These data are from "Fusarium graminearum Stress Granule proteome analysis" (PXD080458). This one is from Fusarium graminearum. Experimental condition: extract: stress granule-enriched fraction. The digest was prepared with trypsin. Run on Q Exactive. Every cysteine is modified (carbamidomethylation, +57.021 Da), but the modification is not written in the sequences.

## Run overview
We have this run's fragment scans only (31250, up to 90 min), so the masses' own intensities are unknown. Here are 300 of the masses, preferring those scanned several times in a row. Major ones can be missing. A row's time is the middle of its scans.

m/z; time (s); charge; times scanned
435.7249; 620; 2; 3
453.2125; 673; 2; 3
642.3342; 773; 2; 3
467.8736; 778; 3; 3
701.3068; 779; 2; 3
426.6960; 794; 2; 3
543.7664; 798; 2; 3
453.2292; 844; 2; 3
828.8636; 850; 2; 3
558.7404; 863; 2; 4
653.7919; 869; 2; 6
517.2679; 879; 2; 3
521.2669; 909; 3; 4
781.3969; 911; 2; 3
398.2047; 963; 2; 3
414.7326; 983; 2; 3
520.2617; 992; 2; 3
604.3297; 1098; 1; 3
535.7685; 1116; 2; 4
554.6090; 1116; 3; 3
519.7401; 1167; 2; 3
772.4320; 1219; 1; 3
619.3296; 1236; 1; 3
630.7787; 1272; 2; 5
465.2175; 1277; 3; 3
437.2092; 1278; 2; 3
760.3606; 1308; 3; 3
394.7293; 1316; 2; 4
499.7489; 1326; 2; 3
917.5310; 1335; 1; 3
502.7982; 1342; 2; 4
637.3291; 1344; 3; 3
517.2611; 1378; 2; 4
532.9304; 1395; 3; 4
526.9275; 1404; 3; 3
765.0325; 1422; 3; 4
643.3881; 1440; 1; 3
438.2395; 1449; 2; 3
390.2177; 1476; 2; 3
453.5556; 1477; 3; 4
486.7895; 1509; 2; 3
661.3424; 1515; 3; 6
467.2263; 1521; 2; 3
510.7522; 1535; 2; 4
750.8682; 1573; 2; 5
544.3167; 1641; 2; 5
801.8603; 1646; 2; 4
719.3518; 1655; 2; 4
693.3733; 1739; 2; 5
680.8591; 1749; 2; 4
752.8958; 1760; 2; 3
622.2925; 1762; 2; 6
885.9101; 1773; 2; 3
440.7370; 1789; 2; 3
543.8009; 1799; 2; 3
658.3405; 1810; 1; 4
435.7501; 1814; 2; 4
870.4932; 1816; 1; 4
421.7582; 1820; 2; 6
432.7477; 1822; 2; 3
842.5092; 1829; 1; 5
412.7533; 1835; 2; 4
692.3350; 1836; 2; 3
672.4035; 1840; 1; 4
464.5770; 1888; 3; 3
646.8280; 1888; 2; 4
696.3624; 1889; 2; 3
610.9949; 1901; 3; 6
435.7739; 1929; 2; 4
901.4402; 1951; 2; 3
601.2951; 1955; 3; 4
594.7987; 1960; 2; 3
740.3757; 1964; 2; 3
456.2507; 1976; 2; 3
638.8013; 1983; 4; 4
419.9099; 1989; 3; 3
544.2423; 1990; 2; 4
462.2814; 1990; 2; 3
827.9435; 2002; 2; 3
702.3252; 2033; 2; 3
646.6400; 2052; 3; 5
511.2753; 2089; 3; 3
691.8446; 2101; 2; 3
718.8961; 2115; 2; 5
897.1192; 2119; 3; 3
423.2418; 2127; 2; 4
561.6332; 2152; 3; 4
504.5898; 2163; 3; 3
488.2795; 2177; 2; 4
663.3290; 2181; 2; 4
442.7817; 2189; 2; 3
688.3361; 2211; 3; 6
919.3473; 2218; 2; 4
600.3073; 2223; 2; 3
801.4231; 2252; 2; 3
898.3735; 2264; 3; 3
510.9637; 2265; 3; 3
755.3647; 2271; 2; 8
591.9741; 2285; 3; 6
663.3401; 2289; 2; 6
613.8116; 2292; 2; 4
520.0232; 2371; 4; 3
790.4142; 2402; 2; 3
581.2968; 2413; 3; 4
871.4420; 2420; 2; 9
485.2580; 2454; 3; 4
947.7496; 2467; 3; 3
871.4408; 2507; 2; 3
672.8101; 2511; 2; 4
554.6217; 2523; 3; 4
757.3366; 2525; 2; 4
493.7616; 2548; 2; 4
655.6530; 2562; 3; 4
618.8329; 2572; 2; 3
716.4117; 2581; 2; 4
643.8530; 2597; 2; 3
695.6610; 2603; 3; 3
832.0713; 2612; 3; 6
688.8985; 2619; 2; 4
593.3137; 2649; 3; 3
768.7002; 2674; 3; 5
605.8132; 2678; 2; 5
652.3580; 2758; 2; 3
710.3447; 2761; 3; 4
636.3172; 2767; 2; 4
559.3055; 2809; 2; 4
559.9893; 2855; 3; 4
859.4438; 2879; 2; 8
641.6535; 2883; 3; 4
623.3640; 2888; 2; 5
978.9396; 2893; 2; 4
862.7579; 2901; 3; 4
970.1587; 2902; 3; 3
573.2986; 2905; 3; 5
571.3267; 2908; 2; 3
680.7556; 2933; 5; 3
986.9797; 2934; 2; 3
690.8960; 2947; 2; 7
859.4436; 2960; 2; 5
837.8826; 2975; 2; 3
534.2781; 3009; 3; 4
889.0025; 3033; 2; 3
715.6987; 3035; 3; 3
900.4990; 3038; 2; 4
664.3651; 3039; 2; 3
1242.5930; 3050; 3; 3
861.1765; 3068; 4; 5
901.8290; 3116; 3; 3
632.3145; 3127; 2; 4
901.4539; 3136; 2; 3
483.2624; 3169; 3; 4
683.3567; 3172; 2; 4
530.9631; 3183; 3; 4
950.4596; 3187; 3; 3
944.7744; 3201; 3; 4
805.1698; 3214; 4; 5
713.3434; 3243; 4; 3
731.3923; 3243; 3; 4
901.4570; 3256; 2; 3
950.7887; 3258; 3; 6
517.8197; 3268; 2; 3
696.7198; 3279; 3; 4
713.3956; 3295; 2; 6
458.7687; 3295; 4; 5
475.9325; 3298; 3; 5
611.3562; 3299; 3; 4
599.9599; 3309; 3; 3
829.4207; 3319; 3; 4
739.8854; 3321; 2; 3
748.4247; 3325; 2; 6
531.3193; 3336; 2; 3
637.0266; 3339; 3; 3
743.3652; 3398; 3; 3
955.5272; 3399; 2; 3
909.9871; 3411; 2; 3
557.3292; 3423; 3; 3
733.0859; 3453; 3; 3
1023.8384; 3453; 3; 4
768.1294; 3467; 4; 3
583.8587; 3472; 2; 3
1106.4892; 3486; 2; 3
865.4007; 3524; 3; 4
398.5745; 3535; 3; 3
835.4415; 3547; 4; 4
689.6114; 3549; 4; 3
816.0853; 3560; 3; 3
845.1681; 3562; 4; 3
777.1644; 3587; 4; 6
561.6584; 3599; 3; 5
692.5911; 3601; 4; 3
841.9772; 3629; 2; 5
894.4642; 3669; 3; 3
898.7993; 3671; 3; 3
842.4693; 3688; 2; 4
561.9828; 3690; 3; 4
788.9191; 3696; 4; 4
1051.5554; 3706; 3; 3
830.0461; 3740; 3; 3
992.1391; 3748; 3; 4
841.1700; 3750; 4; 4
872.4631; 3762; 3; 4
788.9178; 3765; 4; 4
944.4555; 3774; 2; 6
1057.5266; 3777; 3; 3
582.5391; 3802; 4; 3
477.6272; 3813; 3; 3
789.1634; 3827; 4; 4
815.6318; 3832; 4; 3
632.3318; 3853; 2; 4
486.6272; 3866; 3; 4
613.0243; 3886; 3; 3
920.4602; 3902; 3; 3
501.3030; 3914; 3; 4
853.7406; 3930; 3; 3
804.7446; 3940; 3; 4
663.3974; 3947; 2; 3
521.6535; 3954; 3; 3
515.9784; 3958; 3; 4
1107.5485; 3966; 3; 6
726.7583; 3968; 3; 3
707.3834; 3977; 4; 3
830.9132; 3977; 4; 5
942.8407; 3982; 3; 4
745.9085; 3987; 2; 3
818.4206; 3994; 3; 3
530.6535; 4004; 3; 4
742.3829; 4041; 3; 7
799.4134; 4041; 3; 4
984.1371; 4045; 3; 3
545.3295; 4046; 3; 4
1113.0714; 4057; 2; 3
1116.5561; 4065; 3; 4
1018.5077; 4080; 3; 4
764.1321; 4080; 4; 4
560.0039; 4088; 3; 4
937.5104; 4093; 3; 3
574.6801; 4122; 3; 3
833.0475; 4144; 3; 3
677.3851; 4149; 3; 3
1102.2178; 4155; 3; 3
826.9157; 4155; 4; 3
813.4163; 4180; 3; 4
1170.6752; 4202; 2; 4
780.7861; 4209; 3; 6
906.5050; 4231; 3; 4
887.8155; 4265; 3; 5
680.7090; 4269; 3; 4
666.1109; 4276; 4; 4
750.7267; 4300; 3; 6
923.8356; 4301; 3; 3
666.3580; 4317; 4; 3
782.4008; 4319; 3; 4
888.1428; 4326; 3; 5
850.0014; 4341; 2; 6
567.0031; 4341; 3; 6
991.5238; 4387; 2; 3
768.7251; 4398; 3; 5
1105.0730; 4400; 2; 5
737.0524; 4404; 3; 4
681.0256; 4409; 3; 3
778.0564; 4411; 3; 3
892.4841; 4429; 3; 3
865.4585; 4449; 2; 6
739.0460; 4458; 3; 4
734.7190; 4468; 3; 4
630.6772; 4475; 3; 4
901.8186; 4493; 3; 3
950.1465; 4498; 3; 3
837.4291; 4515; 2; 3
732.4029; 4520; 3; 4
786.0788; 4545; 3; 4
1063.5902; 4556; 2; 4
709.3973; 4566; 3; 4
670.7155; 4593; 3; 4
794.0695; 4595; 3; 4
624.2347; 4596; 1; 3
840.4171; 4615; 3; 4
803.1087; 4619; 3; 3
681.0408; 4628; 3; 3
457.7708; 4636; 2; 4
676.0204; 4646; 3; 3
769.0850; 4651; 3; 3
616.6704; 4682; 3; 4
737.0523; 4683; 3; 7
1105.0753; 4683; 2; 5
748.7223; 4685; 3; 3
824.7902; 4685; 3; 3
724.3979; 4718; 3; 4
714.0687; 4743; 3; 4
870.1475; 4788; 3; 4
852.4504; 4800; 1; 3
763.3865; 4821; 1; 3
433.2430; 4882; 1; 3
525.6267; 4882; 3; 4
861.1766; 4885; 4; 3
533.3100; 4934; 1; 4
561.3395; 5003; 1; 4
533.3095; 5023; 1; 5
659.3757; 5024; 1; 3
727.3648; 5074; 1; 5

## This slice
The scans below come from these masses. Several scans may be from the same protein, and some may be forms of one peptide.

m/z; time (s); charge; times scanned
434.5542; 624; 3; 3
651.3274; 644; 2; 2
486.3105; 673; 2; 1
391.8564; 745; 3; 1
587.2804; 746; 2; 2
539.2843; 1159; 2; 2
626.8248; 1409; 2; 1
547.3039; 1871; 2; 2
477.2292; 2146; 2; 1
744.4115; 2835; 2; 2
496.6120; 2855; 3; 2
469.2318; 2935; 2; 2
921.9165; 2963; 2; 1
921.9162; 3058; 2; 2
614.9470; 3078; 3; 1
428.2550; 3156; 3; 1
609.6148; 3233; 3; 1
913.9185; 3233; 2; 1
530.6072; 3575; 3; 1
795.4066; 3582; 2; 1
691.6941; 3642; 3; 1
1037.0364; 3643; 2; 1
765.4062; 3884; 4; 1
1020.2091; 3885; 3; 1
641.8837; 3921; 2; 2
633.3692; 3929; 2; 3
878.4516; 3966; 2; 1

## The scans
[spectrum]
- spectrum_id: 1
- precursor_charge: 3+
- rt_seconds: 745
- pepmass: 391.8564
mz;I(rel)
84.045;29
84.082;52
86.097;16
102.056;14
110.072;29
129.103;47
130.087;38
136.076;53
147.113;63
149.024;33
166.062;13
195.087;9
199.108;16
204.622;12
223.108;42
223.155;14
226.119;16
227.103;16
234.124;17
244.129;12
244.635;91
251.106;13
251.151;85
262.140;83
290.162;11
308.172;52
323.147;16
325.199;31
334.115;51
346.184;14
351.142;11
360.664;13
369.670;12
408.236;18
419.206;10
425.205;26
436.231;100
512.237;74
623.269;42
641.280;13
Top candidate: LHGQPESYDK
P(correct): 0.99
Source protein: calcium/calmodulin-dependent protein kinase (FUG_LOCUS477335, A0A4E9EI19, Gibberella zeae)
Peak labels:
84.045  E-H2O immonium
84.082  K-NH3 immonium
86.097  L/I immonium
102.056  E immonium
110.072  H immonium
129.103  y1-H2O
130.087  y1-NH3
136.076  Y immonium
147.113  y1
195.087  int(HG)
199.108  int(PE-CO)
223.155  a2
226.119  int(QP)
227.103  int(PE)
244.129  y2-H2O
251.151  b2
262.140  y2
290.162  b3-H2O
308.172  b3
323.147  int(HGQ)
360.664  y6-H2O++
369.670  y6++
408.236  a4
419.206  b4-NH3
425.205  y3
436.231  b4
512.237  y4
623.269  y5-H2O
641.280  y5

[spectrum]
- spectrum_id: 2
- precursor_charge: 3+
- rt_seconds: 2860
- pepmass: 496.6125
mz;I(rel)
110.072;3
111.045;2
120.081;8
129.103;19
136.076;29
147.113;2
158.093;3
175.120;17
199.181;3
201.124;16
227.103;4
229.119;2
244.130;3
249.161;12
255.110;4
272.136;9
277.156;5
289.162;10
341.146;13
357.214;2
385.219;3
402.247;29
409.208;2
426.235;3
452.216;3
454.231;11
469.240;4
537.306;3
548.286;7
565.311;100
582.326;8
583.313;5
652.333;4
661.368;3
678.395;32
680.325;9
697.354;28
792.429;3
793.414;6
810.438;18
Top candidate: DLKPENLLYLNR
P(correct): 0.99
Source protein: calcium/calmodulin-dependent protein kinase (FUG_LOCUS477335, A0A4E9EI19, Gibberella zeae)
Peak labels:
136.076  Y immonium
158.093  y1-NH3
175.120  y1
201.124  a2
227.103  int(PE)
229.119  b2
249.161  int(LY-CO)
272.136  y2-NH3
277.156  int(LY)
289.162  y2
341.146  int(PEN)
357.214  b3
385.219  y3-NH3
402.247  y3
454.231  int(PENL)
469.240  int(KPEN)
548.286  y4-NH3
565.311  y4
583.313  b5
661.368  y5-NH3
678.395  y5
680.325  b6-NH3
697.354  b6
792.429  b7-H2O
793.414  b7-NH3
810.438  b7

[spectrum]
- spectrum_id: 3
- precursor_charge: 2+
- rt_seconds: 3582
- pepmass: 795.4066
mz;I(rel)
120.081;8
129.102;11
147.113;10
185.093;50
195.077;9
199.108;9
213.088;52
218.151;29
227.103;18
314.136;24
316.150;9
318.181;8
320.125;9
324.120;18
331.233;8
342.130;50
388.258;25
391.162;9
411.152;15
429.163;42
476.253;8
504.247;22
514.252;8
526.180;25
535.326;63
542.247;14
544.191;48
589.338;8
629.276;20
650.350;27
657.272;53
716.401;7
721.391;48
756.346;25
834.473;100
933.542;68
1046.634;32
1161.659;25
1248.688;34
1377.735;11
Top candidate: DPESDLVLADFGIAK
P(correct): 0.99
Source protein: calcium/calmodulin-dependent protein kinase (FUG_LOCUS477335, A0A4E9EI19, Gibberella zeae)
Peak labels:
120.081  F immonium
129.102  y1-H2O
147.113  y1
185.093  a2
195.077  b2-H2O
199.108  int(PE-CO)
213.088  b2
218.151  y2
227.103  int(PE)
314.136  a3
316.150  int(SDL)
318.181  int(FGI)
320.125  int(DFG)
324.120  b3-H2O
331.233  y3
342.130  b3
388.258  y4
391.162  int(ADFG)
411.152  b4-H2O
429.163  b4
526.180  b5-H2O
535.326  y5
542.247  int(PESDL)
544.191  b5
629.276  a6
650.350  y6
657.272  b6
721.391  y7
756.346  b7
834.473  y8
933.542  y9
1046.634  y10
1161.659  y11
1248.688  y12
1377.735  y13

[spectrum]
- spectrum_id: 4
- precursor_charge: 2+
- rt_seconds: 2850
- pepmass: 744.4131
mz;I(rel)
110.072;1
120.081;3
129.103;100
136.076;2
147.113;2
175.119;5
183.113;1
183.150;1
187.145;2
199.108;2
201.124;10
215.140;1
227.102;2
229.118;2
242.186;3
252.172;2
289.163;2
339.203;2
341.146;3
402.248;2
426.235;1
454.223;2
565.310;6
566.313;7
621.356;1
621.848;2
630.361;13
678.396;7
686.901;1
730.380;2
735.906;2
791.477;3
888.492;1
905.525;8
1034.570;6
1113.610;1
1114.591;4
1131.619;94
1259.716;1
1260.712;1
The same neutral mass as scan 2, at another charge and at about the same time. The peaks in common include scan 2's b2, y1, y2, y3, y4 and y5.
Top candidate: DLKPENLLYLNR
P(correct): 0.99
Source protein: calcium/calmodulin-dependent protein kinase (FUG_LOCUS477335, A0A4E9EI19, Gibberella zeae)
Peak labels:
136.076  Y immonium
175.119  y1
199.108  int(PE-CO)
201.124  a2
227.102  int(PE)
229.118  b2
242.186  int(LK)
289.163  y2
339.203  b3-H2O
341.146  int(PEN)
402.248  y3
565.310  y4
566.313  y9++
621.356  y10-H2O++
621.848  y10-NH3++
630.361  y10++
678.396  y5
686.901  y11++
730.380  int(PENLLY)
735.906  p-NH3++
791.477  y6
888.492  y7-NH3
905.525  y7
1034.570  y8
1113.610  y9-H2O
1114.591  y9-NH3
1131.619  y9
1259.716  y10
1260.712  y10 isotope

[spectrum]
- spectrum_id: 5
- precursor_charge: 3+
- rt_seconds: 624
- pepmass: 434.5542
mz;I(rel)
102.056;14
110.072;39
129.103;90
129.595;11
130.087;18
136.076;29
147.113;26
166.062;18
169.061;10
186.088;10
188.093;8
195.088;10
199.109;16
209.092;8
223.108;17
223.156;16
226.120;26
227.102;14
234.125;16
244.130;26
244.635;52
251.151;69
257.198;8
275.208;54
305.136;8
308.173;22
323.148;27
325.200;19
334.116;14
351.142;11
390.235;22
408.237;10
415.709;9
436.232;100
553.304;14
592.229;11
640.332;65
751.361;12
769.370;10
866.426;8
Compared with scan 1, the neutral mass is about 128.09 Da heavier. The peaks in common include that scan's b2, b3, b4 and y1. Moved by the same mass: that scan's y2 to 390.235 (y3 here), y3 to 553.304 (y4 here), y4 to 640.332 (y5 here), y5 to 769.370 (y6 here).
Top candidate: LHGQPESYDKK
P(correct): 0.99
Source protein: calcium/calmodulin-dependent protein kinase (FUG_LOCUS477335, A0A4E9EI19, Gibberella zeae)
Peak labels:
102.056  E immonium
110.072  H immonium
129.103  y1-H2O
129.595  y2-NH3++
130.087  y1-NH3
136.076  Y immonium
147.113  y1
186.088  int(GQ)
195.088  int(HG)
199.109  int(PE-CO)
209.092  int(PE-H2O)
223.156  a2
226.120  int(QP)
227.102  int(PE)
244.130  int(DK)
251.151  b2
257.198  y2-H2O
275.208  y2
308.173  b3
323.148  int(HGQ)
390.235  y3
408.237  a4
436.232  b4
553.304  y4
592.229  int(PESYD)
640.332  y5
751.361  y6-H2O
769.370  y6
866.426  y7

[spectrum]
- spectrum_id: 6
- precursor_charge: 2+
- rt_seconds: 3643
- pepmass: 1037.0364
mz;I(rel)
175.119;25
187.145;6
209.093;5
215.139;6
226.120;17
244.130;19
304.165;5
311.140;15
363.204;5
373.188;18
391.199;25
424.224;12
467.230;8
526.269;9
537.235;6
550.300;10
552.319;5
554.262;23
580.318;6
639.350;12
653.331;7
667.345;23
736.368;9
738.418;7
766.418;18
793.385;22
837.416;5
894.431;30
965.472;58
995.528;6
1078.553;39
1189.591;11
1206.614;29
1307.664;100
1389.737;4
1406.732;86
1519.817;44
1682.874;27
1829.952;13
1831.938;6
Top candidate: DKFYIVTQLATGGELFDR
P(correct): 0.99
Source protein: calcium/calmodulin-dependent protein kinase (FUG_LOCUS477335, A0A4E9EI19, Gibberella zeae)
Peak labels:
175.119  y1
226.120  b2-H2O
244.130  b2
311.140  int(FY)
363.204  a3
373.188  b3-H2O
391.199  b3
424.224  int(FYI)
526.269  a4
537.235  b4-NH3
550.300  y4
552.319  int(KFYI)
554.262  b4
639.350  a5
667.345  b5
736.368  y6
738.418  a6
766.418  b6
793.385  y7
894.431  y8
965.472  y9
995.528  b8
1078.553  y10
1189.591  y11-NH3
1206.614  y11
1307.664  y12
1406.732  y13
1519.817  y14
1682.874  y15
1829.952  y16

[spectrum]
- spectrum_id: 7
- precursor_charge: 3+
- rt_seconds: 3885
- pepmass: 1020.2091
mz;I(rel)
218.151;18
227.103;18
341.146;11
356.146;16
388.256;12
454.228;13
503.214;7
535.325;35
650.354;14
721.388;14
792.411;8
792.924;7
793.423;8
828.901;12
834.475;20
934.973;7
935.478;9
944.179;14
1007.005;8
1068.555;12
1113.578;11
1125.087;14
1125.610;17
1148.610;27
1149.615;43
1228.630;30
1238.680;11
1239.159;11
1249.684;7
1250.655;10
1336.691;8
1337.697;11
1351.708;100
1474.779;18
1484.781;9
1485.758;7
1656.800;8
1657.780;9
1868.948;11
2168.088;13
Against scan 3, the neutral mass is about 1468.81 Da heavier. Shared peaks include scan 3's y2, y4, y5, y6, y7 and y8.
Top candidate: DLKPENLLYLNRDPESDLVLADFGIAK
P(correct): 0.90
Source protein: calcium/calmodulin-dependent protein kinase (FUG_LOCUS477335, A0A4E9EI19, Gibberella zeae)
Peak labels:
218.151  y2
227.103  int(PE)
341.146  int(PEN)
388.256  y4
454.228  int(PENL)
535.325  y5
650.354  y6
721.388  y7
792.924  b13++
793.423  b13++ isotope
834.475  y8
944.179  y25+++
1007.005  b17++
1068.555  y19++
1125.087  y20++
1351.708  y24++
1474.779  y14

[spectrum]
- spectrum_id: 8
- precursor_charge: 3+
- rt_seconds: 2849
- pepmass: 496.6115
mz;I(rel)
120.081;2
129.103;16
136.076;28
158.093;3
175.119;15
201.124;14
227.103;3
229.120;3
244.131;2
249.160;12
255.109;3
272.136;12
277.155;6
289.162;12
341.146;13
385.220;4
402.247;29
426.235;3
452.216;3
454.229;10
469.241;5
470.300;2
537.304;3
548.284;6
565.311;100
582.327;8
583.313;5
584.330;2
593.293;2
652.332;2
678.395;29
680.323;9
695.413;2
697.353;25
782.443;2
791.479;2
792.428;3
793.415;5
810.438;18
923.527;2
The same neutral mass as scan 4, in a different charge state and at about the same time. The peaks in common include scan 4's b2, y1, y2, y3, y4, y5 and y6.
Top candidate: DLKPENLLYLNR
P(correct): 0.99
Source protein: calcium/calmodulin-dependent protein kinase (FUG_LOCUS477335, A0A4E9EI19, Gibberella zeae)
Peak labels:
136.076  Y immonium
158.093  y1-NH3
175.119  y1
201.124  a2
227.103  int(PE)
229.120  b2
249.160  int(LY-CO)
272.136  y2-NH3
277.155  int(LY)
289.162  y2
341.146  int(PEN)
385.220  y3-NH3
402.247  y3
454.229  int(PENL)
469.241  int(KPEN)
548.284  y4-NH3
565.311  y4
583.313  b5
678.395  y5
680.323  b6-NH3
697.353  b6
782.443  a7
791.479  y6
792.428  b7-H2O
793.415  b7-NH3
810.438  b7
923.527  b8

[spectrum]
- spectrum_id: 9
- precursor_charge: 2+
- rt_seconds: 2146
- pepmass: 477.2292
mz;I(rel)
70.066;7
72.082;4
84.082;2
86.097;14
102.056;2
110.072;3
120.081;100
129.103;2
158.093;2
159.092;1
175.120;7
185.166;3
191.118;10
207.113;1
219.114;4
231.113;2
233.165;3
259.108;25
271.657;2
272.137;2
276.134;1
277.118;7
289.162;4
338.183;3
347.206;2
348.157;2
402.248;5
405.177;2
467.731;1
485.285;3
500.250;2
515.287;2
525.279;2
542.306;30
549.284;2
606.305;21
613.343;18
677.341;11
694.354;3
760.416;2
Top candidate: (ac)-SFAGM(ox)LNR
P(correct): 0.99
Source protein: calcium/calmodulin-dependent protein kinase (FUG_LOCUS477335, A0A4E9EI19, Gibberella zeae)
Peak labels:
86.097  L/I immonium
102.056  a1
120.081  F immonium
158.093  y1-NH3
175.120  y1
191.118  int(FA-CO)
219.114  int(FA)
259.108  b2-H2O
272.137  y2-NH3
276.134  int(FAG)
277.118  b2
289.162  y2
348.157  b3
402.248  y3
405.177  b4
485.285  y4-CH4SO
542.306  y5-CH4SO
549.284  y4
606.305  y5
613.343  y6-CH4SO
677.341  y6
760.416  y7-CH4SO

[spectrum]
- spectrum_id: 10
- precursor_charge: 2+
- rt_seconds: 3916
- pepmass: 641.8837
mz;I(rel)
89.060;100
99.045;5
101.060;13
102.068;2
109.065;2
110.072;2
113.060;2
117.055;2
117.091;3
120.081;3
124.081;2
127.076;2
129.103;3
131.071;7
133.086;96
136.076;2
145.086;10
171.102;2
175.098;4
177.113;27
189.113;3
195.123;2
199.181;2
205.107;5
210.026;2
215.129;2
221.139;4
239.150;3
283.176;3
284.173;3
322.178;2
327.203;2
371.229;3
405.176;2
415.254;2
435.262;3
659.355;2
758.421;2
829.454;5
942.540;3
Top candidate: QVLLAVDFLHK
P(correct): 0.90
Source protein: calcium/calmodulin-dependent protein kinase (FUG_LOCUS477335, A0A4E9EI19, Gibberella zeae)
Peak labels:
110.072  H immonium
120.081  F immonium
129.103  y1-H2O
284.173  y2
659.355  y5
758.421  y6
829.454  y7
942.540  y8

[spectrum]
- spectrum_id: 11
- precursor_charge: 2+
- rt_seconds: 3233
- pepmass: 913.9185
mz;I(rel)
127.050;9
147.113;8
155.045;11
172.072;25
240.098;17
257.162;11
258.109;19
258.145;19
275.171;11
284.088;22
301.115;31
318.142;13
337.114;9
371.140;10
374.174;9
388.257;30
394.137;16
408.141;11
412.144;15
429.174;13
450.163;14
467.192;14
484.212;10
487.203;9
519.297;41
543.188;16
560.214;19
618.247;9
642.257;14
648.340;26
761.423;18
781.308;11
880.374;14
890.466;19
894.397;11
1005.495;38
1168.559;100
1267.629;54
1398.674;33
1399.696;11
Top candidate: GNEQMVYDELEMLQK
P(correct): 0.99
Source protein: calcium/calmodulin-dependent protein kinase (FUG_LOCUS477335, A0A4E9EI19, Gibberella zeae)
Peak labels:
147.113  y1
155.045  b2-NH3
172.072  b2
240.098  int(EQ-H2O)
257.162  y2-H2O
258.109  int(EQ)
258.145  y2-NH3
275.171  y2
284.088  b3-NH3
301.115  b3
374.174  int(LEM)
388.257  y3
408.141  int(YDE)
412.144  b4-NH3
429.174  b4
487.203  int(DELE)
519.297  y4
543.188  b5-NH3
560.214  b5
642.257  b6-NH3
648.340  y5
761.423  y6
890.466  y7
1005.495  y8
1168.559  y9
1267.629  y10
1398.674  y11

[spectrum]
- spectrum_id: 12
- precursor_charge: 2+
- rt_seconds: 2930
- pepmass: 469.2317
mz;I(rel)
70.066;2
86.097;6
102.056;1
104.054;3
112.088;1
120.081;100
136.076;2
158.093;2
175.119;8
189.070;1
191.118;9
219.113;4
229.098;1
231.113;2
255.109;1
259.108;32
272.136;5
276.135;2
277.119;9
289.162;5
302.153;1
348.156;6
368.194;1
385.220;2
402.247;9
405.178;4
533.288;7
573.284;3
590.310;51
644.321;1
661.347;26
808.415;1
Compared with scan 9, this peptide measures about 16.00 Da lighter. Recurring here: that scan's b2, b3, b4, y1, y2 and y3. Moved by the same mass: scan 9's y4 to 533.288, y5 to 590.310, y6 to 661.347.
Top candidate: (ac)-SFAGMLNR
P(correct): 0.99
Source protein: calcium/calmodulin-dependent protein kinase (FUG_LOCUS477335, A0A4E9EI19, Gibberella zeae)
Peak labels:
86.097  L/I immonium
102.056  a1
104.054  M immonium
112.088  R-NH3 immonium
120.081  F immonium
158.093  y1-NH3
175.119  y1
189.070  int(GM)
191.118  int(FA-CO)
219.113  int(FA)
259.108  b2-H2O
272.136  y2-NH3
276.135  int(FAG)
277.119  b2
289.162  y2
302.153  int(GML)
348.156  b3
385.220  y3-NH3
402.247  y3
405.178  b4
533.288  y4
573.284  y5-NH3
590.310  y5
644.321  y6-NH3
661.347  y6
808.415  y7

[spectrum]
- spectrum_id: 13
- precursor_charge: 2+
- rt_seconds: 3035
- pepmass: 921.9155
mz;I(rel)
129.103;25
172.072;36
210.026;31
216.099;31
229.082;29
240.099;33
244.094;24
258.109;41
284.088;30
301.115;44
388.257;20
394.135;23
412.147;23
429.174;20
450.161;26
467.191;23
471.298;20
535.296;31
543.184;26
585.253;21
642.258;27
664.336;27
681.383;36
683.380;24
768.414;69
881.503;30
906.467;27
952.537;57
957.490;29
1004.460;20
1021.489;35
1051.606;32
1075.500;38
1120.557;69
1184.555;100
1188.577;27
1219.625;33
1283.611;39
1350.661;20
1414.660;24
Relative to scan 11, the neutral mass is about 15.99 Da heavier. Recurring here: that scan's b2, b3, b4 and y3. Shifted by that mass: that scan's y4 to 535.296, y5 to 664.336, y7 to 906.467, y8 to 1021.489, y9 to 1184.555.
Top candidate: GNEQMVYDELEM(ox)LQK
P(correct): 0.99
Source protein: calcium/calmodulin-dependent protein kinase (FUG_LOCUS477335, A0A4E9EI19, Gibberella zeae)
Peak labels:
129.103  y1-H2O
172.072  b2
216.099  int(NE-CO)
240.099  int(EQ-H2O)
244.094  int(NE)
258.109  int(EQ)
284.088  b3-NH3
301.115  b3
388.257  y3
412.147  b4-NH3
429.174  b4
471.298  y4-CH4SO
535.296  y4
543.184  b5-NH3
642.258  b6-NH3
664.336  y5
906.467  y7
957.490  y8-CH4SO
1004.460  y8-NH3
1021.489  y8
1120.557  y9-CH4SO
1184.555  y9
1219.625  y10-CH4SO
1350.661  y11-CH4SO
1414.660  y11

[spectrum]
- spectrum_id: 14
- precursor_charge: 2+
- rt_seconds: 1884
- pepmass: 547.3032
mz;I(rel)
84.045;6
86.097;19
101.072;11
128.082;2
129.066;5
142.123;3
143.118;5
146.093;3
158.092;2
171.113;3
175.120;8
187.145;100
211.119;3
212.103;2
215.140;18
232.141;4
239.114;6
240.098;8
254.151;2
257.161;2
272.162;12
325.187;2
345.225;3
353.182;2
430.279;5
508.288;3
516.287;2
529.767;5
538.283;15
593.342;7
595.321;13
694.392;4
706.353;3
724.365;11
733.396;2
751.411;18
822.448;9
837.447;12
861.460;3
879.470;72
Top candidate: TLGAGTYGVVR
P(correct): 0.99
Source protein: calcium/calmodulin-dependent protein kinase (FUG_LOCUS477335, A0A4E9EI19, Gibberella zeae)
Peak labels:
86.097  L/I immonium
101.072  int(GA-CO)
129.066  int(GA)
143.118  int(LG-CO)
158.092  y1-NH3
171.113  int(LG)
175.120  y1
187.145  a2
215.140  b2
254.151  b3-H2O
257.161  y2-NH3
272.162  b3
325.187  b4-H2O
430.279  y4
593.342  y5
694.392  y6
733.396  y7-H2O
751.411  y7
822.448  y8
861.460  y9-H2O
879.470  y9
Probably mixed in: QQLESYIGR (2+, m/z 547.28): y2 232.141, y3 345.225, y4 508.288, y5 595.321, y6 724.365, y7 837.447

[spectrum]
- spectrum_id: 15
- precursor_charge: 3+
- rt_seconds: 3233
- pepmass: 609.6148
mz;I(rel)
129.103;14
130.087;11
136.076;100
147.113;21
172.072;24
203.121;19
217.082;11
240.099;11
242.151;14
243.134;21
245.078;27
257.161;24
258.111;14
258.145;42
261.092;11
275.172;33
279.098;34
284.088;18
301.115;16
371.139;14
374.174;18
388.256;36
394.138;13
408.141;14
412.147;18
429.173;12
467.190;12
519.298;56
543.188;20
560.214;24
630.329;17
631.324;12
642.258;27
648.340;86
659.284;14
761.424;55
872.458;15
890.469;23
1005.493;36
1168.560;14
The same neutral mass as scan 11, at another charge and at about the same time. Recurring here: scan 11's y2, y3, y4, y5, y6, y7, y8 and y9.
Top candidate: GNEQMVYDELEMLQK
P(correct): 0.99
Source protein: calcium/calmodulin-dependent protein kinase (FUG_LOCUS477335, A0A4E9EI19, Gibberella zeae)
Peak labels:
129.103  y1-H2O
130.087  y1-NH3
136.076  Y immonium
147.113  y1
172.072  b2
217.082  int(DE-CO)
240.099  int(EQ-H2O)
242.151  int(LQ)
243.134  int(EL)
245.078  int(DE)
257.161  y2-H2O
258.111  int(EQ)
258.145  y2-NH3
261.092  int(EM)
275.172  y2
279.098  int(YD)
284.088  b3-NH3
301.115  b3
374.174  int(LEM)
388.256  y3
408.141  int(YDE)
412.147  b4-NH3
429.173  b4
519.298  y4
543.188  b5-NH3
560.214  b5
630.329  y5-H2O
642.258  b6-NH3
648.340  y5
659.284  b6
761.424  y6
872.458  y7-H2O
890.469  y7
1005.493  y8
1168.560  y9

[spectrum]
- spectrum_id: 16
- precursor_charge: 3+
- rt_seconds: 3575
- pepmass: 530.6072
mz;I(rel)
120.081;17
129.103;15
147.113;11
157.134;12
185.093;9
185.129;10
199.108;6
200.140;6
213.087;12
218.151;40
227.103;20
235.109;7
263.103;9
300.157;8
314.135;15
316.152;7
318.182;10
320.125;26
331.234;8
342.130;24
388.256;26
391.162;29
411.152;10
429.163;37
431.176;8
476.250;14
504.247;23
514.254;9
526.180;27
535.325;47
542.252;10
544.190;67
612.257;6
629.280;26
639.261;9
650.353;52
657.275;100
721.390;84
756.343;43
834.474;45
Same neutral mass as scan 3, in a different charge state and at about the same time. Shared peaks include scan 3's y1, y2, y3, y4, y5, y6, y7 and y8.
Top candidate: DPESDLVLADFGIAK
P(correct): 0.99
Source protein: calcium/calmodulin-dependent protein kinase (FUG_LOCUS477335, A0A4E9EI19, Gibberella zeae)
Peak labels:
120.081  F immonium
129.103  y1-H2O
147.113  y1
157.134  int(LA-CO)
185.093  a2
185.129  int(LA)
199.108  int(PE-CO)
200.140  y2-H2O
213.087  b2
218.151  y2
227.103  int(PE)
235.109  int(DF-CO)
263.103  int(DF)
300.157  int(LAD)
314.135  a3
316.152  int(SDL)
318.182  int(FGI)
320.125  int(DFG)
331.234  y3
342.130  b3
388.256  y4
391.162  int(ADFG)
411.152  b4-H2O
429.163  b4
526.180  b5-H2O
535.325  y5
544.190  b5
629.280  a6
639.261  b6-H2O
650.353  y6
657.275  b6
721.390  y7
756.343  b7
834.474  y8

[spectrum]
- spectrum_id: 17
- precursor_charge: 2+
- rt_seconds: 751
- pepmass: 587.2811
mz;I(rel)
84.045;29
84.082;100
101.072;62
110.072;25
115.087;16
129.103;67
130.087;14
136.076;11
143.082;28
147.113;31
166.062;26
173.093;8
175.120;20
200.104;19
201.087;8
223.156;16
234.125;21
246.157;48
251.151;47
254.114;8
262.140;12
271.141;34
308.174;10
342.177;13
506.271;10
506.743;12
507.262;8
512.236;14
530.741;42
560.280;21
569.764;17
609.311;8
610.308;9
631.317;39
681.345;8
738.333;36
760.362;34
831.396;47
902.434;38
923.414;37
The same neutral mass as scan 1, in a different charge state and at about the same time. The peaks in common include scan 1's b2, b3, y1, y2 and y4.
Top candidate: LHGQPESYDK
P(correct): 0.99
Source protein: calcium/calmodulin-dependent protein kinase (FUG_LOCUS477335, A0A4E9EI19, Gibberella zeae)
Peak labels:
84.045  E-H2O immonium
84.082  K-NH3 immonium
101.072  Q immonium
110.072  H immonium
129.103  y1-H2O
130.087  y1-NH3
136.076  Y immonium
147.113  y1
223.156  a2
251.151  b2
262.140  y2
308.174  b3
512.236  y4
530.741  y9++
738.333  y6
923.414  y8
Probably mixed in: AAQAAQAAQDAR (2+, m/z 586.29): b2 143.082, y1 175.120, y2 246.157, b3 271.141, b4 342.177, y5 560.280, y6 631.317

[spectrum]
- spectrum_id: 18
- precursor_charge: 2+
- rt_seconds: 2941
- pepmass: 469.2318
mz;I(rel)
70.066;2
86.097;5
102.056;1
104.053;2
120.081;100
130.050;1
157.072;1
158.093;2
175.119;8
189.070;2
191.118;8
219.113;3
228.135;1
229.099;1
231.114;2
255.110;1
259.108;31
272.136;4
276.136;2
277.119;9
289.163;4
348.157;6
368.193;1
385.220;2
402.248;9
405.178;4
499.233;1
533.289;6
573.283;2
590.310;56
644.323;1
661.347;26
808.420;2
The same precursor as scan 12 and at about the same time. The peaks in common include scan 12's b4, y1, y2, y3, y4, y5, y6 and y7.
Top candidate: (ac)-SFAGMLNR
P(correct): 0.99
Source protein: calcium/calmodulin-dependent protein kinase (FUG_LOCUS477335, A0A4E9EI19, Gibberella zeae)
Peak labels:
86.097  L/I immonium
102.056  a1
104.053  M immonium
120.081  F immonium
130.050  b1
158.093  y1-NH3
175.119  y1
189.070  int(GM)
191.118  int(FA-CO)
219.113  int(FA)
228.135  int(LN)
259.108  b2-H2O
272.136  y2-NH3
276.136  int(FAG)
277.119  b2
289.163  y2
348.157  b3
385.220  y3-NH3
402.248  y3
405.178  b4
533.289  y4
573.283  y5-NH3
590.310  y5
644.323  y6-NH3
661.347  y6
808.420  y7

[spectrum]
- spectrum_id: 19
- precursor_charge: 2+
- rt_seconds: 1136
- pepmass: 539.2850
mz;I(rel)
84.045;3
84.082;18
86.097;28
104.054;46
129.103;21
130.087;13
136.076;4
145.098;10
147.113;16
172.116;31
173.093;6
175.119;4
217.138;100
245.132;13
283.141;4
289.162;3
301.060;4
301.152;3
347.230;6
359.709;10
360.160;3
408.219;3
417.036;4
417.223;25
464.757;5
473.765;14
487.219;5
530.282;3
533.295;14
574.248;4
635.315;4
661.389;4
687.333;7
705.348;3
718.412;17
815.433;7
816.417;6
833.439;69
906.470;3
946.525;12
Top candidate: MLDGKGESLK
P(correct): 0.99
Source protein: calcium/calmodulin-dependent protein kinase (FUG_LOCUS477335, A0A4E9EI19, Gibberella zeae)
Peak labels:
84.045  E-H2O immonium
84.082  K-NH3 immonium
86.097  L/I immonium
104.054  M immonium
129.103  y1-H2O
130.087  y1-NH3
147.113  y1
217.138  a2
245.132  b2
301.152  int(DGK)
347.230  y3
359.709  y7++
360.160  b3
408.219  y8-H2O++
417.223  y8++
464.757  y9-H2O++
473.765  y9++
530.282  p-H2O++
533.295  y5
661.389  y6
718.412  y7
815.433  y8-H2O
816.417  y8-NH3
833.439  y8
946.525  y9

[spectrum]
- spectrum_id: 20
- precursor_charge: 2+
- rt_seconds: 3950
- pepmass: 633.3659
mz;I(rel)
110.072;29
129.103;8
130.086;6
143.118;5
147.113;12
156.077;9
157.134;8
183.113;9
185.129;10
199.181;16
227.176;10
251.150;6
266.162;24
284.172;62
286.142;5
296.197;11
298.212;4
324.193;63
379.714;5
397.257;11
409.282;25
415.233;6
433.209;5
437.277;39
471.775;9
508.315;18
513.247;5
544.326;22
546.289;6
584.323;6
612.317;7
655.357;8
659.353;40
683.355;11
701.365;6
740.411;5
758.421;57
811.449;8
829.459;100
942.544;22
Against scan 10, this peptide measures about 17.04 Da lighter. The peaks in common include that scan's y2, y5, y6, y7 and y8.
Top candidate: (pyro)-QVLLAVDFLHK
P(correct): 0.99
Source protein: calcium/calmodulin-dependent protein kinase (FUG_LOCUS477335, A0A4E9EI19, Gibberella zeae)
Peak labels:
110.072  H immonium
129.103  y1-H2O
130.086  y1-NH3
147.113  y1
157.134  int(LA-CO)
183.113  a2
185.129  int(LA)
199.181  int(LL-CO)
227.176  int(LL)
251.150  int(LH)
266.162  y2-H2O
284.172  y2
286.142  int(AVD)
296.197  a3
298.212  int(LLA)
324.193  b3
379.714  y6++
397.257  y3
409.282  a4
415.233  y7++
433.209  int(AVDF)
437.277  b4
471.775  y8++
508.315  b5
513.247  int(DFLH)
544.326  y4
659.353  y5
740.411  y6-H2O
758.421  y6
811.449  y7-H2O
829.459  y7
942.544  y8

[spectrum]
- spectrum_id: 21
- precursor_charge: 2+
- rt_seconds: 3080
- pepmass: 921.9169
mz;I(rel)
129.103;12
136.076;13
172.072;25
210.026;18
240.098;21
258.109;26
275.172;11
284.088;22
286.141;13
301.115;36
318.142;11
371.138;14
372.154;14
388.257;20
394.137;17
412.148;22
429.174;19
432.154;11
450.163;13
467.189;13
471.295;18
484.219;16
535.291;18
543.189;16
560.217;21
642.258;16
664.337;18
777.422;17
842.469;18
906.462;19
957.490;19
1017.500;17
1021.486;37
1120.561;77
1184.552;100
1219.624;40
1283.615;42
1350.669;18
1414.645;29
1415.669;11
Same precursor as scan 13. Recurring here: that scan's b4, y3, y4, y5, y7, y8, y9 and y11.
Top candidate: GNEQMVYDELEM(ox)LQK
P(correct): 0.99
Source protein: calcium/calmodulin-dependent protein kinase (FUG_LOCUS477335, A0A4E9EI19, Gibberella zeae)
Peak labels:
129.103  y1-H2O
136.076  Y immonium
172.072  b2
240.098  int(EQ-H2O)
258.109  int(EQ)
275.172  y2
284.088  b3-NH3
301.115  b3
372.154  int(NEQ)
388.257  y3
412.148  b4-NH3
429.174  b4
471.295  y4-CH4SO
535.291  y4
543.189  b5-NH3
560.217  b5
642.258  b6-NH3
664.337  y5
777.422  y6
842.469  y7-CH4SO
906.462  y7
957.490  y8-CH4SO
1021.486  y8
1120.561  y9-CH4SO
1184.552  y9
1219.624  y10-CH4SO
1283.615  y10
1350.669  y11-CH4SO
1414.645  y11

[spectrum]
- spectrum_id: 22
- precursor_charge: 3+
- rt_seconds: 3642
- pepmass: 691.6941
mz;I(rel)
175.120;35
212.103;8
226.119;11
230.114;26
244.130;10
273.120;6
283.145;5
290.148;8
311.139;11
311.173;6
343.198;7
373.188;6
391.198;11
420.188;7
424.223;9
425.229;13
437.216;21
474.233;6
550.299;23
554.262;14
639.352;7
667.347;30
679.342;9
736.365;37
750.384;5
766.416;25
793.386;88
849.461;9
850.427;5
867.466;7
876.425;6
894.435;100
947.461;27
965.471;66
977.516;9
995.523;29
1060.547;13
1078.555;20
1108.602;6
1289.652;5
The same neutral mass as scan 6, at another charge and at about the same time. Recurring here: scan 6's b8, y1, y4, y6, y7, y8, y9 and y10.
Top candidate: DKFYIVTQLATGGELFDR
P(correct): 0.99
Source protein: calcium/calmodulin-dependent protein kinase (FUG_LOCUS477335, A0A4E9EI19, Gibberella zeae)
Peak labels:
175.120  y1
212.103  int(TQ-H2O)
226.119  b2-H2O
230.114  int(TQ)
244.130  b2
273.120  y2-NH3
283.145  int(FY-CO)
290.148  y2
311.139  int(FY)
343.198  int(TQL)
373.188  b3-H2O
391.198  b3
420.188  y3-NH3
424.223  int(FYI)
425.229  b7-H2O++
437.216  y3
474.233  y9-H2O++
550.299  y4
554.262  b4
639.352  a5
667.347  b5
679.342  y5
736.365  y6
766.416  b6
793.386  y7
849.461  b7-H2O
867.466  b7
876.425  y8-H2O
894.435  y8
947.461  y9-H2O
965.471  y9
977.516  b8-H2O
995.523  b8
1060.547  y10-H2O
1078.555  y10
1108.602  b9
1289.652  y12-H2O

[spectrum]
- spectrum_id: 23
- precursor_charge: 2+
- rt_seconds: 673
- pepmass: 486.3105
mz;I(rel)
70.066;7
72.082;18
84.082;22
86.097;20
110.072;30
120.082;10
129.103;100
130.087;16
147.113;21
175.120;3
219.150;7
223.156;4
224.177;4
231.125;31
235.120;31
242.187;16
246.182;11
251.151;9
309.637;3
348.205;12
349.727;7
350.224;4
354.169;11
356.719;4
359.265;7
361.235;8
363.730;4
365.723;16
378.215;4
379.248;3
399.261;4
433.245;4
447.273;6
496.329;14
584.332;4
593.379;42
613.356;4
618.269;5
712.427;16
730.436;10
Top candidate: LKHPHIVK
P(correct): 0.99
Source protein: calcium/calmodulin-dependent protein kinase (FUG_LOCUS477335, A0A4E9EI19, Gibberella zeae)
Peak labels:
70.066  P immonium
72.082  V immonium
84.082  K-NH3 immonium
86.097  L/I immonium
110.072  H immonium
129.103  y1-H2O
130.087  y1-NH3
147.113  y1
223.156  int(HI-CO)
224.177  b2-H2O
235.120  int(HP)
242.187  b2
246.182  y2
251.151  int(HI)
348.205  int(PHI)
359.265  y3
361.235  b3-H2O
363.730  b6++
365.723  y6++
379.248  b3
447.273  int(PHIV)
496.329  y4
593.379  y5
613.356  b5
730.436  y6

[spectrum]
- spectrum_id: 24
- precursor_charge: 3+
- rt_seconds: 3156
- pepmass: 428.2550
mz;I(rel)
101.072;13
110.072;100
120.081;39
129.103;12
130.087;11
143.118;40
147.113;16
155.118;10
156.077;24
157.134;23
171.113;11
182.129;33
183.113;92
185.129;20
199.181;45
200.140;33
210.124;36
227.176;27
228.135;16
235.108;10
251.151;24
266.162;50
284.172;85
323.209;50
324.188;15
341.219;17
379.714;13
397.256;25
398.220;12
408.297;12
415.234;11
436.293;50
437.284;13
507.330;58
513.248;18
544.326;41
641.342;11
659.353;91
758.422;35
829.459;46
Same neutral mass as scan 10, in a different charge state, but 13 min earlier. Recurring here: that scan's y2, y5, y6 and y7.
Top candidate: QVLLAVDFLHK
P(correct): 0.99
Source protein: calcium/calmodulin-dependent protein kinase (FUG_LOCUS477335, A0A4E9EI19, Gibberella zeae)
Peak labels:
101.072  a1
110.072  H immonium
120.081  F immonium
129.103  y1-H2O
130.087  y1-NH3
143.118  int(AV-CO)
147.113  y1
157.134  int(LA-CO)
171.113  int(AV)
185.129  int(LA)
199.181  int(LL-CO)
200.140  a2
210.124  b2-H2O
227.176  int(LL)
228.135  b2
251.151  int(LH)
266.162  y2-H2O
284.172  y2
323.209  b3-H2O
341.219  b3
379.714  y6++
397.256  y3
398.220  int(FLH)
415.234  y7++
436.293  b4-H2O
507.330  b5-H2O
513.248  int(DFLH)
544.326  y4
641.342  y5-H2O
659.353  y5
758.422  y6
829.459  y7

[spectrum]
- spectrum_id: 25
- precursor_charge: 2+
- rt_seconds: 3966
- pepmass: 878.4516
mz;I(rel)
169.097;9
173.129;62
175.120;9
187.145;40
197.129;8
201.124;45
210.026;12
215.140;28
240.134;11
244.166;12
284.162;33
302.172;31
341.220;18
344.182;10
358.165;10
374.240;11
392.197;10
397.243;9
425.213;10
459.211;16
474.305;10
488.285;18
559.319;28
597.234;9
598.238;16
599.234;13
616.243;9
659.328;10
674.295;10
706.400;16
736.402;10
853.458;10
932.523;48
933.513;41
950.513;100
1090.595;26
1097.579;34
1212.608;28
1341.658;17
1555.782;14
Top candidate: TVTLEDFPFFANNIK
P(correct): 0.99
Source protein: Autophagy-related protein 3 (ATG3, I1RX50, Gibberella zeae)
Peak labels:
173.129  a2
187.145  int(TL-CO)
197.129  int(TL-H2O)
201.124  b2
215.140  int(TL)
284.162  b3-H2O
302.172  b3
344.182  int(TLE)
358.165  int(LED)
374.240  y3
392.197  int(FPF)
397.243  b4-H2O
459.211  int(TLED)
488.285  y4
559.319  y5
659.328  b6
853.458  y7
950.513  y8
1097.579  y9
1212.608  y10
1341.658  y11
1555.782  y13

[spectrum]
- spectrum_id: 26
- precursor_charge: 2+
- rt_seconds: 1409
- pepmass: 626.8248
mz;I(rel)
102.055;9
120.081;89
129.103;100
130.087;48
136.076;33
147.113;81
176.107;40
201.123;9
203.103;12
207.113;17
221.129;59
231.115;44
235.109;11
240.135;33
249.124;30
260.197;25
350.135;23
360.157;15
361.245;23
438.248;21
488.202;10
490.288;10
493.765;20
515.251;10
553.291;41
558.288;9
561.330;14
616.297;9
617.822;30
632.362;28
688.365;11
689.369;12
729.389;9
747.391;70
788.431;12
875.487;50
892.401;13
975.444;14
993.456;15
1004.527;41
Top candidate: FTEKDAAETIK
P(correct): 0.99
Source protein: calcium/calmodulin-dependent protein kinase (FUG_LOCUS477335, A0A4E9EI19, Gibberella zeae)
Peak labels:
102.055  E immonium
120.081  F immonium
129.103  y1-H2O
130.087  y1-NH3
147.113  y1
221.129  a2
231.115  b2-H2O
249.124  b2
260.197  y2
360.157  b3-H2O
361.245  y3
438.248  y8++
490.288  y4
493.765  y9-H2O++
553.291  y10++
561.330  y5
617.822  p-H2O++
632.362  y6
747.391  y7
875.487  y8
892.401  b8
975.444  b9-H2O
993.456  b9
1004.527  y9

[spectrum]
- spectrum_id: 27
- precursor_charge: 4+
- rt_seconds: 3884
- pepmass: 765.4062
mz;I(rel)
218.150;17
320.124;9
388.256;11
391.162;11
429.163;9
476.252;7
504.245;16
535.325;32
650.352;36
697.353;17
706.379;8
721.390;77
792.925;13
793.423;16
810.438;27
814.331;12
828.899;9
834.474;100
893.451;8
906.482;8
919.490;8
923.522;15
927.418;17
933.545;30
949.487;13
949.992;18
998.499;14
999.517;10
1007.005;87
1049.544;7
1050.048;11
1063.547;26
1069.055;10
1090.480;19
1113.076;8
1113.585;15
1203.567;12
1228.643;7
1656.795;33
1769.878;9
The same neutral mass as scan 7, in a different charge state and at about the same time. The peaks in common include that scan's b13++, b17++, y2, y4, y5, y6, y7 and y8.
Top candidate: DLKPENLLYLNRDPESDLVLADFGIAK
P(correct): 0.99
Source protein: calcium/calmodulin-dependent protein kinase (FUG_LOCUS477335, A0A4E9EI19, Gibberella zeae)
Peak labels:
218.150  y2
320.124  int(DFG)
388.256  y4
391.162  int(ADFG)
429.163  int(DPES)
535.325  y5
650.352  y6
697.353  b6
721.390  y7
792.925  b13++
793.423  b13++ isotope
810.438  b7
834.474  y8
923.522  b8
933.545  y9
949.487  b16++
949.992  b16++ isotope
1007.005  b17++
1063.547  b18++
1113.076  b19++
1113.585  b19++ isotope

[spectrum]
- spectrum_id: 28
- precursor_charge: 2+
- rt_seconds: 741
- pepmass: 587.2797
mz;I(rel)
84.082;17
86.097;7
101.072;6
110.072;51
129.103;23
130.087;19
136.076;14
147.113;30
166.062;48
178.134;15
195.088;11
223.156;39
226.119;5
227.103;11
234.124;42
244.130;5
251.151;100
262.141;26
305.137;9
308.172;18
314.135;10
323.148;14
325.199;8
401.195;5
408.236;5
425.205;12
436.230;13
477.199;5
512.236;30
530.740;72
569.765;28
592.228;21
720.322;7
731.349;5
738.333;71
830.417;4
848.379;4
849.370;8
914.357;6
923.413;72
Same neutral mass as scan 1, at another charge and at about the same time. Shared peaks include scan 1's b2, b3, b4, y1, y2, y3 and y4.
Top candidate: LHGQPESYDK
P(correct): 0.99
Source protein: calcium/calmodulin-dependent protein kinase (FUG_LOCUS477335, A0A4E9EI19, Gibberella zeae)
Peak labels:
84.082  K-NH3 immonium
86.097  L/I immonium
101.072  Q immonium
110.072  H immonium
129.103  y1-H2O
130.087  y1-NH3
136.076  Y immonium
147.113  y1
195.088  int(HG)
223.156  a2
226.119  int(QP)
227.103  int(PE)
244.130  y2-H2O
251.151  b2
262.141  y2
308.172  b3
314.135  int(PES)
323.148  int(HGQ)
408.236  a4
425.205  y3
436.230  b4
477.199  int(PESY)
512.236  y4
530.740  y9++
592.228  int(PESYD)
720.322  y6-H2O
731.349  b7-H2O
738.333  y6
848.379  y7-H2O
849.370  y7-NH3
923.413  y8

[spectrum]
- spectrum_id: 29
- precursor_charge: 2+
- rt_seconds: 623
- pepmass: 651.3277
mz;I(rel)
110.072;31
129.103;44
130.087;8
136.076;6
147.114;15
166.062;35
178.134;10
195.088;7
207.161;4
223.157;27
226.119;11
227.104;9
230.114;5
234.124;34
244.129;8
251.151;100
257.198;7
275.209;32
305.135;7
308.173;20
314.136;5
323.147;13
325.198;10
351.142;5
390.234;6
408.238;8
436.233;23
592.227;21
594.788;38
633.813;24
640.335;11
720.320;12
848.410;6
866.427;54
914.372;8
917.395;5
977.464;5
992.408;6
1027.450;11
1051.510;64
Same neutral mass as scan 5, at another charge and at about the same time. Shared peaks include scan 5's b2, b3, b4, y1, y2, y3, y5 and y7.
Top candidate: LHGQPESYDKK
P(correct): 0.99
Source protein: calcium/calmodulin-dependent protein kinase (FUG_LOCUS477335, A0A4E9EI19, Gibberella zeae)
Peak labels:
110.072  H immonium
129.103  y1-H2O
130.087  y1-NH3
136.076  Y immonium
147.114  y1
195.088  int(HG)
223.157  a2
226.119  int(QP)
227.104  int(PE)
244.129  int(DK)
251.151  b2
257.198  y2-H2O
275.209  y2
308.173  b3
314.136  int(PES)
323.147  int(HGQ)
390.234  y3
408.238  a4
436.233  b4
592.227  int(PESYD)
594.788  y10++
640.335  y5
720.320  int(PESYDK)
848.410  y7-H2O
866.427  y7
977.464  y8-NH3
1027.450  b9
1051.510  y9

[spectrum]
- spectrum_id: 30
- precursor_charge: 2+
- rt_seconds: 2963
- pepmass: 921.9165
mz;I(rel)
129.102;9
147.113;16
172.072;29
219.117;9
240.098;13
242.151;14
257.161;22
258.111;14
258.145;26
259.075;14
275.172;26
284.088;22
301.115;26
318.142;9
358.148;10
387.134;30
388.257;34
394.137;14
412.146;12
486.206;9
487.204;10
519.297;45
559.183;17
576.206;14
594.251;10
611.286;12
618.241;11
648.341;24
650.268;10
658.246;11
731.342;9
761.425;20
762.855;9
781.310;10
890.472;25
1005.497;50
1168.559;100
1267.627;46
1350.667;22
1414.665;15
Same precursor as scan 21, but 2 min earlier. A modification may sit on another residue here, which would move the fragments between the two sites. The peaks in common include that scan's b2, b3, y2, y3 and y11.
Top candidate: GNEQM(ox)VYDELEMLQK
P(correct): 0.99
Source protein: calcium/calmodulin-dependent protein kinase (FUG_LOCUS477335, A0A4E9EI19, Gibberella zeae)
Peak labels:
129.102  y1-H2O
147.113  y1
172.072  b2
240.098  int(EQ-H2O)
242.151  int(LQ)
257.161  y2-H2O
258.111  int(EQ)
258.145  y2-NH3
275.172  y2
284.088  b3-NH3
301.115  b3
388.257  y3
412.146  b4-NH3
487.204  int(DELE)
519.297  y4
559.183  b5-NH3
576.206  b5
648.341  y5
658.246  b6-NH3
761.425  y6
762.855  y12-H2O++
890.472  y7
1005.497  y8
1168.559  y9
1267.627  y10
1350.667  y11-CH4SO
1414.665  y11

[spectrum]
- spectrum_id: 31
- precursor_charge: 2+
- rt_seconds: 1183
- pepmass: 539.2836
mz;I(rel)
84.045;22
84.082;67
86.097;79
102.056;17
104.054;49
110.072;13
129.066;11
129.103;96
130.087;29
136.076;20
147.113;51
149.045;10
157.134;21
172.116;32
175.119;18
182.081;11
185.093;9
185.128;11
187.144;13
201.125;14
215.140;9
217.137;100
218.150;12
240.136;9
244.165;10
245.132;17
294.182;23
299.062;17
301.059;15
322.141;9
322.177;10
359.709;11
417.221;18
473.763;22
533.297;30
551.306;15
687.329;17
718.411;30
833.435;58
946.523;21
The same precursor as scan 19. The peaks in common include scan 19's y1, y5, y7, y7++, y8, y8++, y9 and y9++.
Top candidate: MLDGKGESLK
P(correct): 0.99
Source protein: calcium/calmodulin-dependent protein kinase (FUG_LOCUS477335, A0A4E9EI19, Gibberella zeae)
Peak labels:
84.045  E-H2O immonium
84.082  K-NH3 immonium
86.097  L/I immonium
102.056  E immonium
104.054  M immonium
129.103  y1-H2O
130.087  y1-NH3
147.113  y1
201.125  int(SL)
217.137  a2
245.132  b2
359.709  y7++
417.221  y8++
473.763  y9++
533.297  y5
718.411  y7
833.435  y8
946.523  y9

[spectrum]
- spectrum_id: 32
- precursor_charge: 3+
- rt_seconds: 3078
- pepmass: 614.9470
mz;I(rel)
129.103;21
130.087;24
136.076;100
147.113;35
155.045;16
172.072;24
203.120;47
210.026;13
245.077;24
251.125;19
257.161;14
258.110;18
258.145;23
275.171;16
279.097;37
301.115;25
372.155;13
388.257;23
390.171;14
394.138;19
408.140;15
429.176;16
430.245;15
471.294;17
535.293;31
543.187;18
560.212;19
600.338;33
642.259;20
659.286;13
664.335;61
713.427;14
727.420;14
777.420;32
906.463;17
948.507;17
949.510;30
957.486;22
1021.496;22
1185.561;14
The same neutral mass as scan 21, in a different charge state and at about the same time. The peaks in common include that scan's b5, y2, y3, y4, y5, y6, y7 and y8.
Top candidate: GNEQMVYDELEM(ox)LQK
P(correct): 0.99
Source protein: calcium/calmodulin-dependent protein kinase (FUG_LOCUS477335, A0A4E9EI19, Gibberella zeae)
Peak labels:
129.103  y1-H2O
130.087  y1-NH3
136.076  Y immonium
147.113  y1
155.045  b2-NH3
172.072  b2
245.077  int(DE)
257.161  y2-H2O
258.110  int(EQ)
258.145  y2-NH3
275.171  y2
279.097  int(YD)
301.115  b3
372.155  int(NEQ)
388.257  y3
390.171  int(LEM(ox))
408.140  int(YDE)
429.176  b4
471.294  y4-CH4SO
535.293  y4
543.187  b5-NH3
560.212  b5
600.338  y5-CH4SO
642.259  b6-NH3
659.286  b6
664.335  y5
777.420  y6
906.463  y7
957.486  y8-CH4SO
1021.496  y8

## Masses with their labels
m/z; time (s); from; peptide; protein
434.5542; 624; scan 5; LHGQPESYDKK; calcium/calmodulin-dependent protein kinase (A0A4E9EI19)
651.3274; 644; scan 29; LHGQPESYDKK; calcium/calmodulin-dependent protein kinase (A0A4E9EI19)
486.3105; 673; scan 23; LKHPHIVK; calcium/calmodulin-dependent protein kinase (A0A4E9EI19)
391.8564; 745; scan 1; LHGQPESYDK; calcium/calmodulin-dependent protein kinase (A0A4E9EI19)
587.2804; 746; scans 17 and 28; LHGQPESYDK; calcium/calmodulin-dependent protein kinase (A0A4E9EI19)
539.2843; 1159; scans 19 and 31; MLDGKGESLK; calcium/calmodulin-dependent protein kinase (A0A4E9EI19)
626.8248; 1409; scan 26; FTEKDAAETIK; calcium/calmodulin-dependent protein kinase (A0A4E9EI19)
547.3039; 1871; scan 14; TLGAGTYGVVR; calcium/calmodulin-dependent protein kinase (A0A4E9EI19)
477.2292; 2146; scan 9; (ac)-SFAGM(ox)LNR; calcium/calmodulin-dependent protein kinase (A0A4E9EI19)
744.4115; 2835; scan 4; DLKPENLLYLNR; calcium/calmodulin-dependent protein kinase (A0A4E9EI19)
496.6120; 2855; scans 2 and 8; DLKPENLLYLNR; calcium/calmodulin-dependent protein kinase (A0A4E9EI19)
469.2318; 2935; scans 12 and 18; (ac)-SFAGMLNR; calcium/calmodulin-dependent protein kinase (A0A4E9EI19)
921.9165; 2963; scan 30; GNEQM(ox)VYDELEMLQK; calcium/calmodulin-dependent protein kinase (A0A4E9EI19)
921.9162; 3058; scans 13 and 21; GNEQMVYDELEM(ox)LQK; calcium/calmodulin-dependent protein kinase (A0A4E9EI19)
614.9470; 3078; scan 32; GNEQMVYDELEM(ox)LQK; calcium/calmodulin-dependent protein kinase (A0A4E9EI19)
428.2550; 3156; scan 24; QVLLAVDFLHK; calcium/calmodulin-dependent protein kinase (A0A4E9EI19)
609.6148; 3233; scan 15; GNEQMVYDELEMLQK; calcium/calmodulin-dependent protein kinase (A0A4E9EI19)
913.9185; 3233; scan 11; GNEQMVYDELEMLQK; calcium/calmodulin-dependent protein kinase (A0A4E9EI19)
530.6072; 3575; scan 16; DPESDLVLADFGIAK; calcium/calmodulin-dependent protein kinase (A0A4E9EI19)
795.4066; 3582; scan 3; DPESDLVLADFGIAK; calcium/calmodulin-dependent protein kinase (A0A4E9EI19)
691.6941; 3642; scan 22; DKFYIVTQLATGGELFDR; calcium/calmodulin-dependent protein kinase (A0A4E9EI19)
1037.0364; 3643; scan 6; DKFYIVTQLATGGELFDR; calcium/calmodulin-dependent protein kinase (A0A4E9EI19)
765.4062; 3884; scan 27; DLKPENLLYLNRDPESDLVLADFGIAK; calcium/calmodulin-dependent protein kinase (A0A4E9EI19)
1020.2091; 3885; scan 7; DLKPENLLYLNRDPESDLVLADFGIAK; calcium/calmodulin-dependent protein kinase (A0A4E9EI19)
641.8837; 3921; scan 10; QVLLAVDFLHK; calcium/calmodulin-dependent protein kinase (A0A4E9EI19)
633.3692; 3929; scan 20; (pyro)-QVLLAVDFLHK; calcium/calmodulin-dependent protein kinase (A0A4E9EI19)
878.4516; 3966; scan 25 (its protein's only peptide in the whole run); TVTLEDFPFFANNIK; ATG3 (rests on one peptide)

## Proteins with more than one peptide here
- Scans 1, 2, 3, 4, 5, 6, 7, 8, 9, 10, 11, 12, 13, 14, 15, 16, 17, 18, 19, 20, 21, 22, 23, 24, 26, 27, 28, 29, 30, 31 and 32: 13 peptides of calcium/calmodulin-dependent protein kinase (FUG_LOCUS477335, A0A4E9EI19, Gibberella zeae). These scans cover residues 2-20, 28-38, 59-81, 90-107, 114-135 and 142-178 of its 368 residues.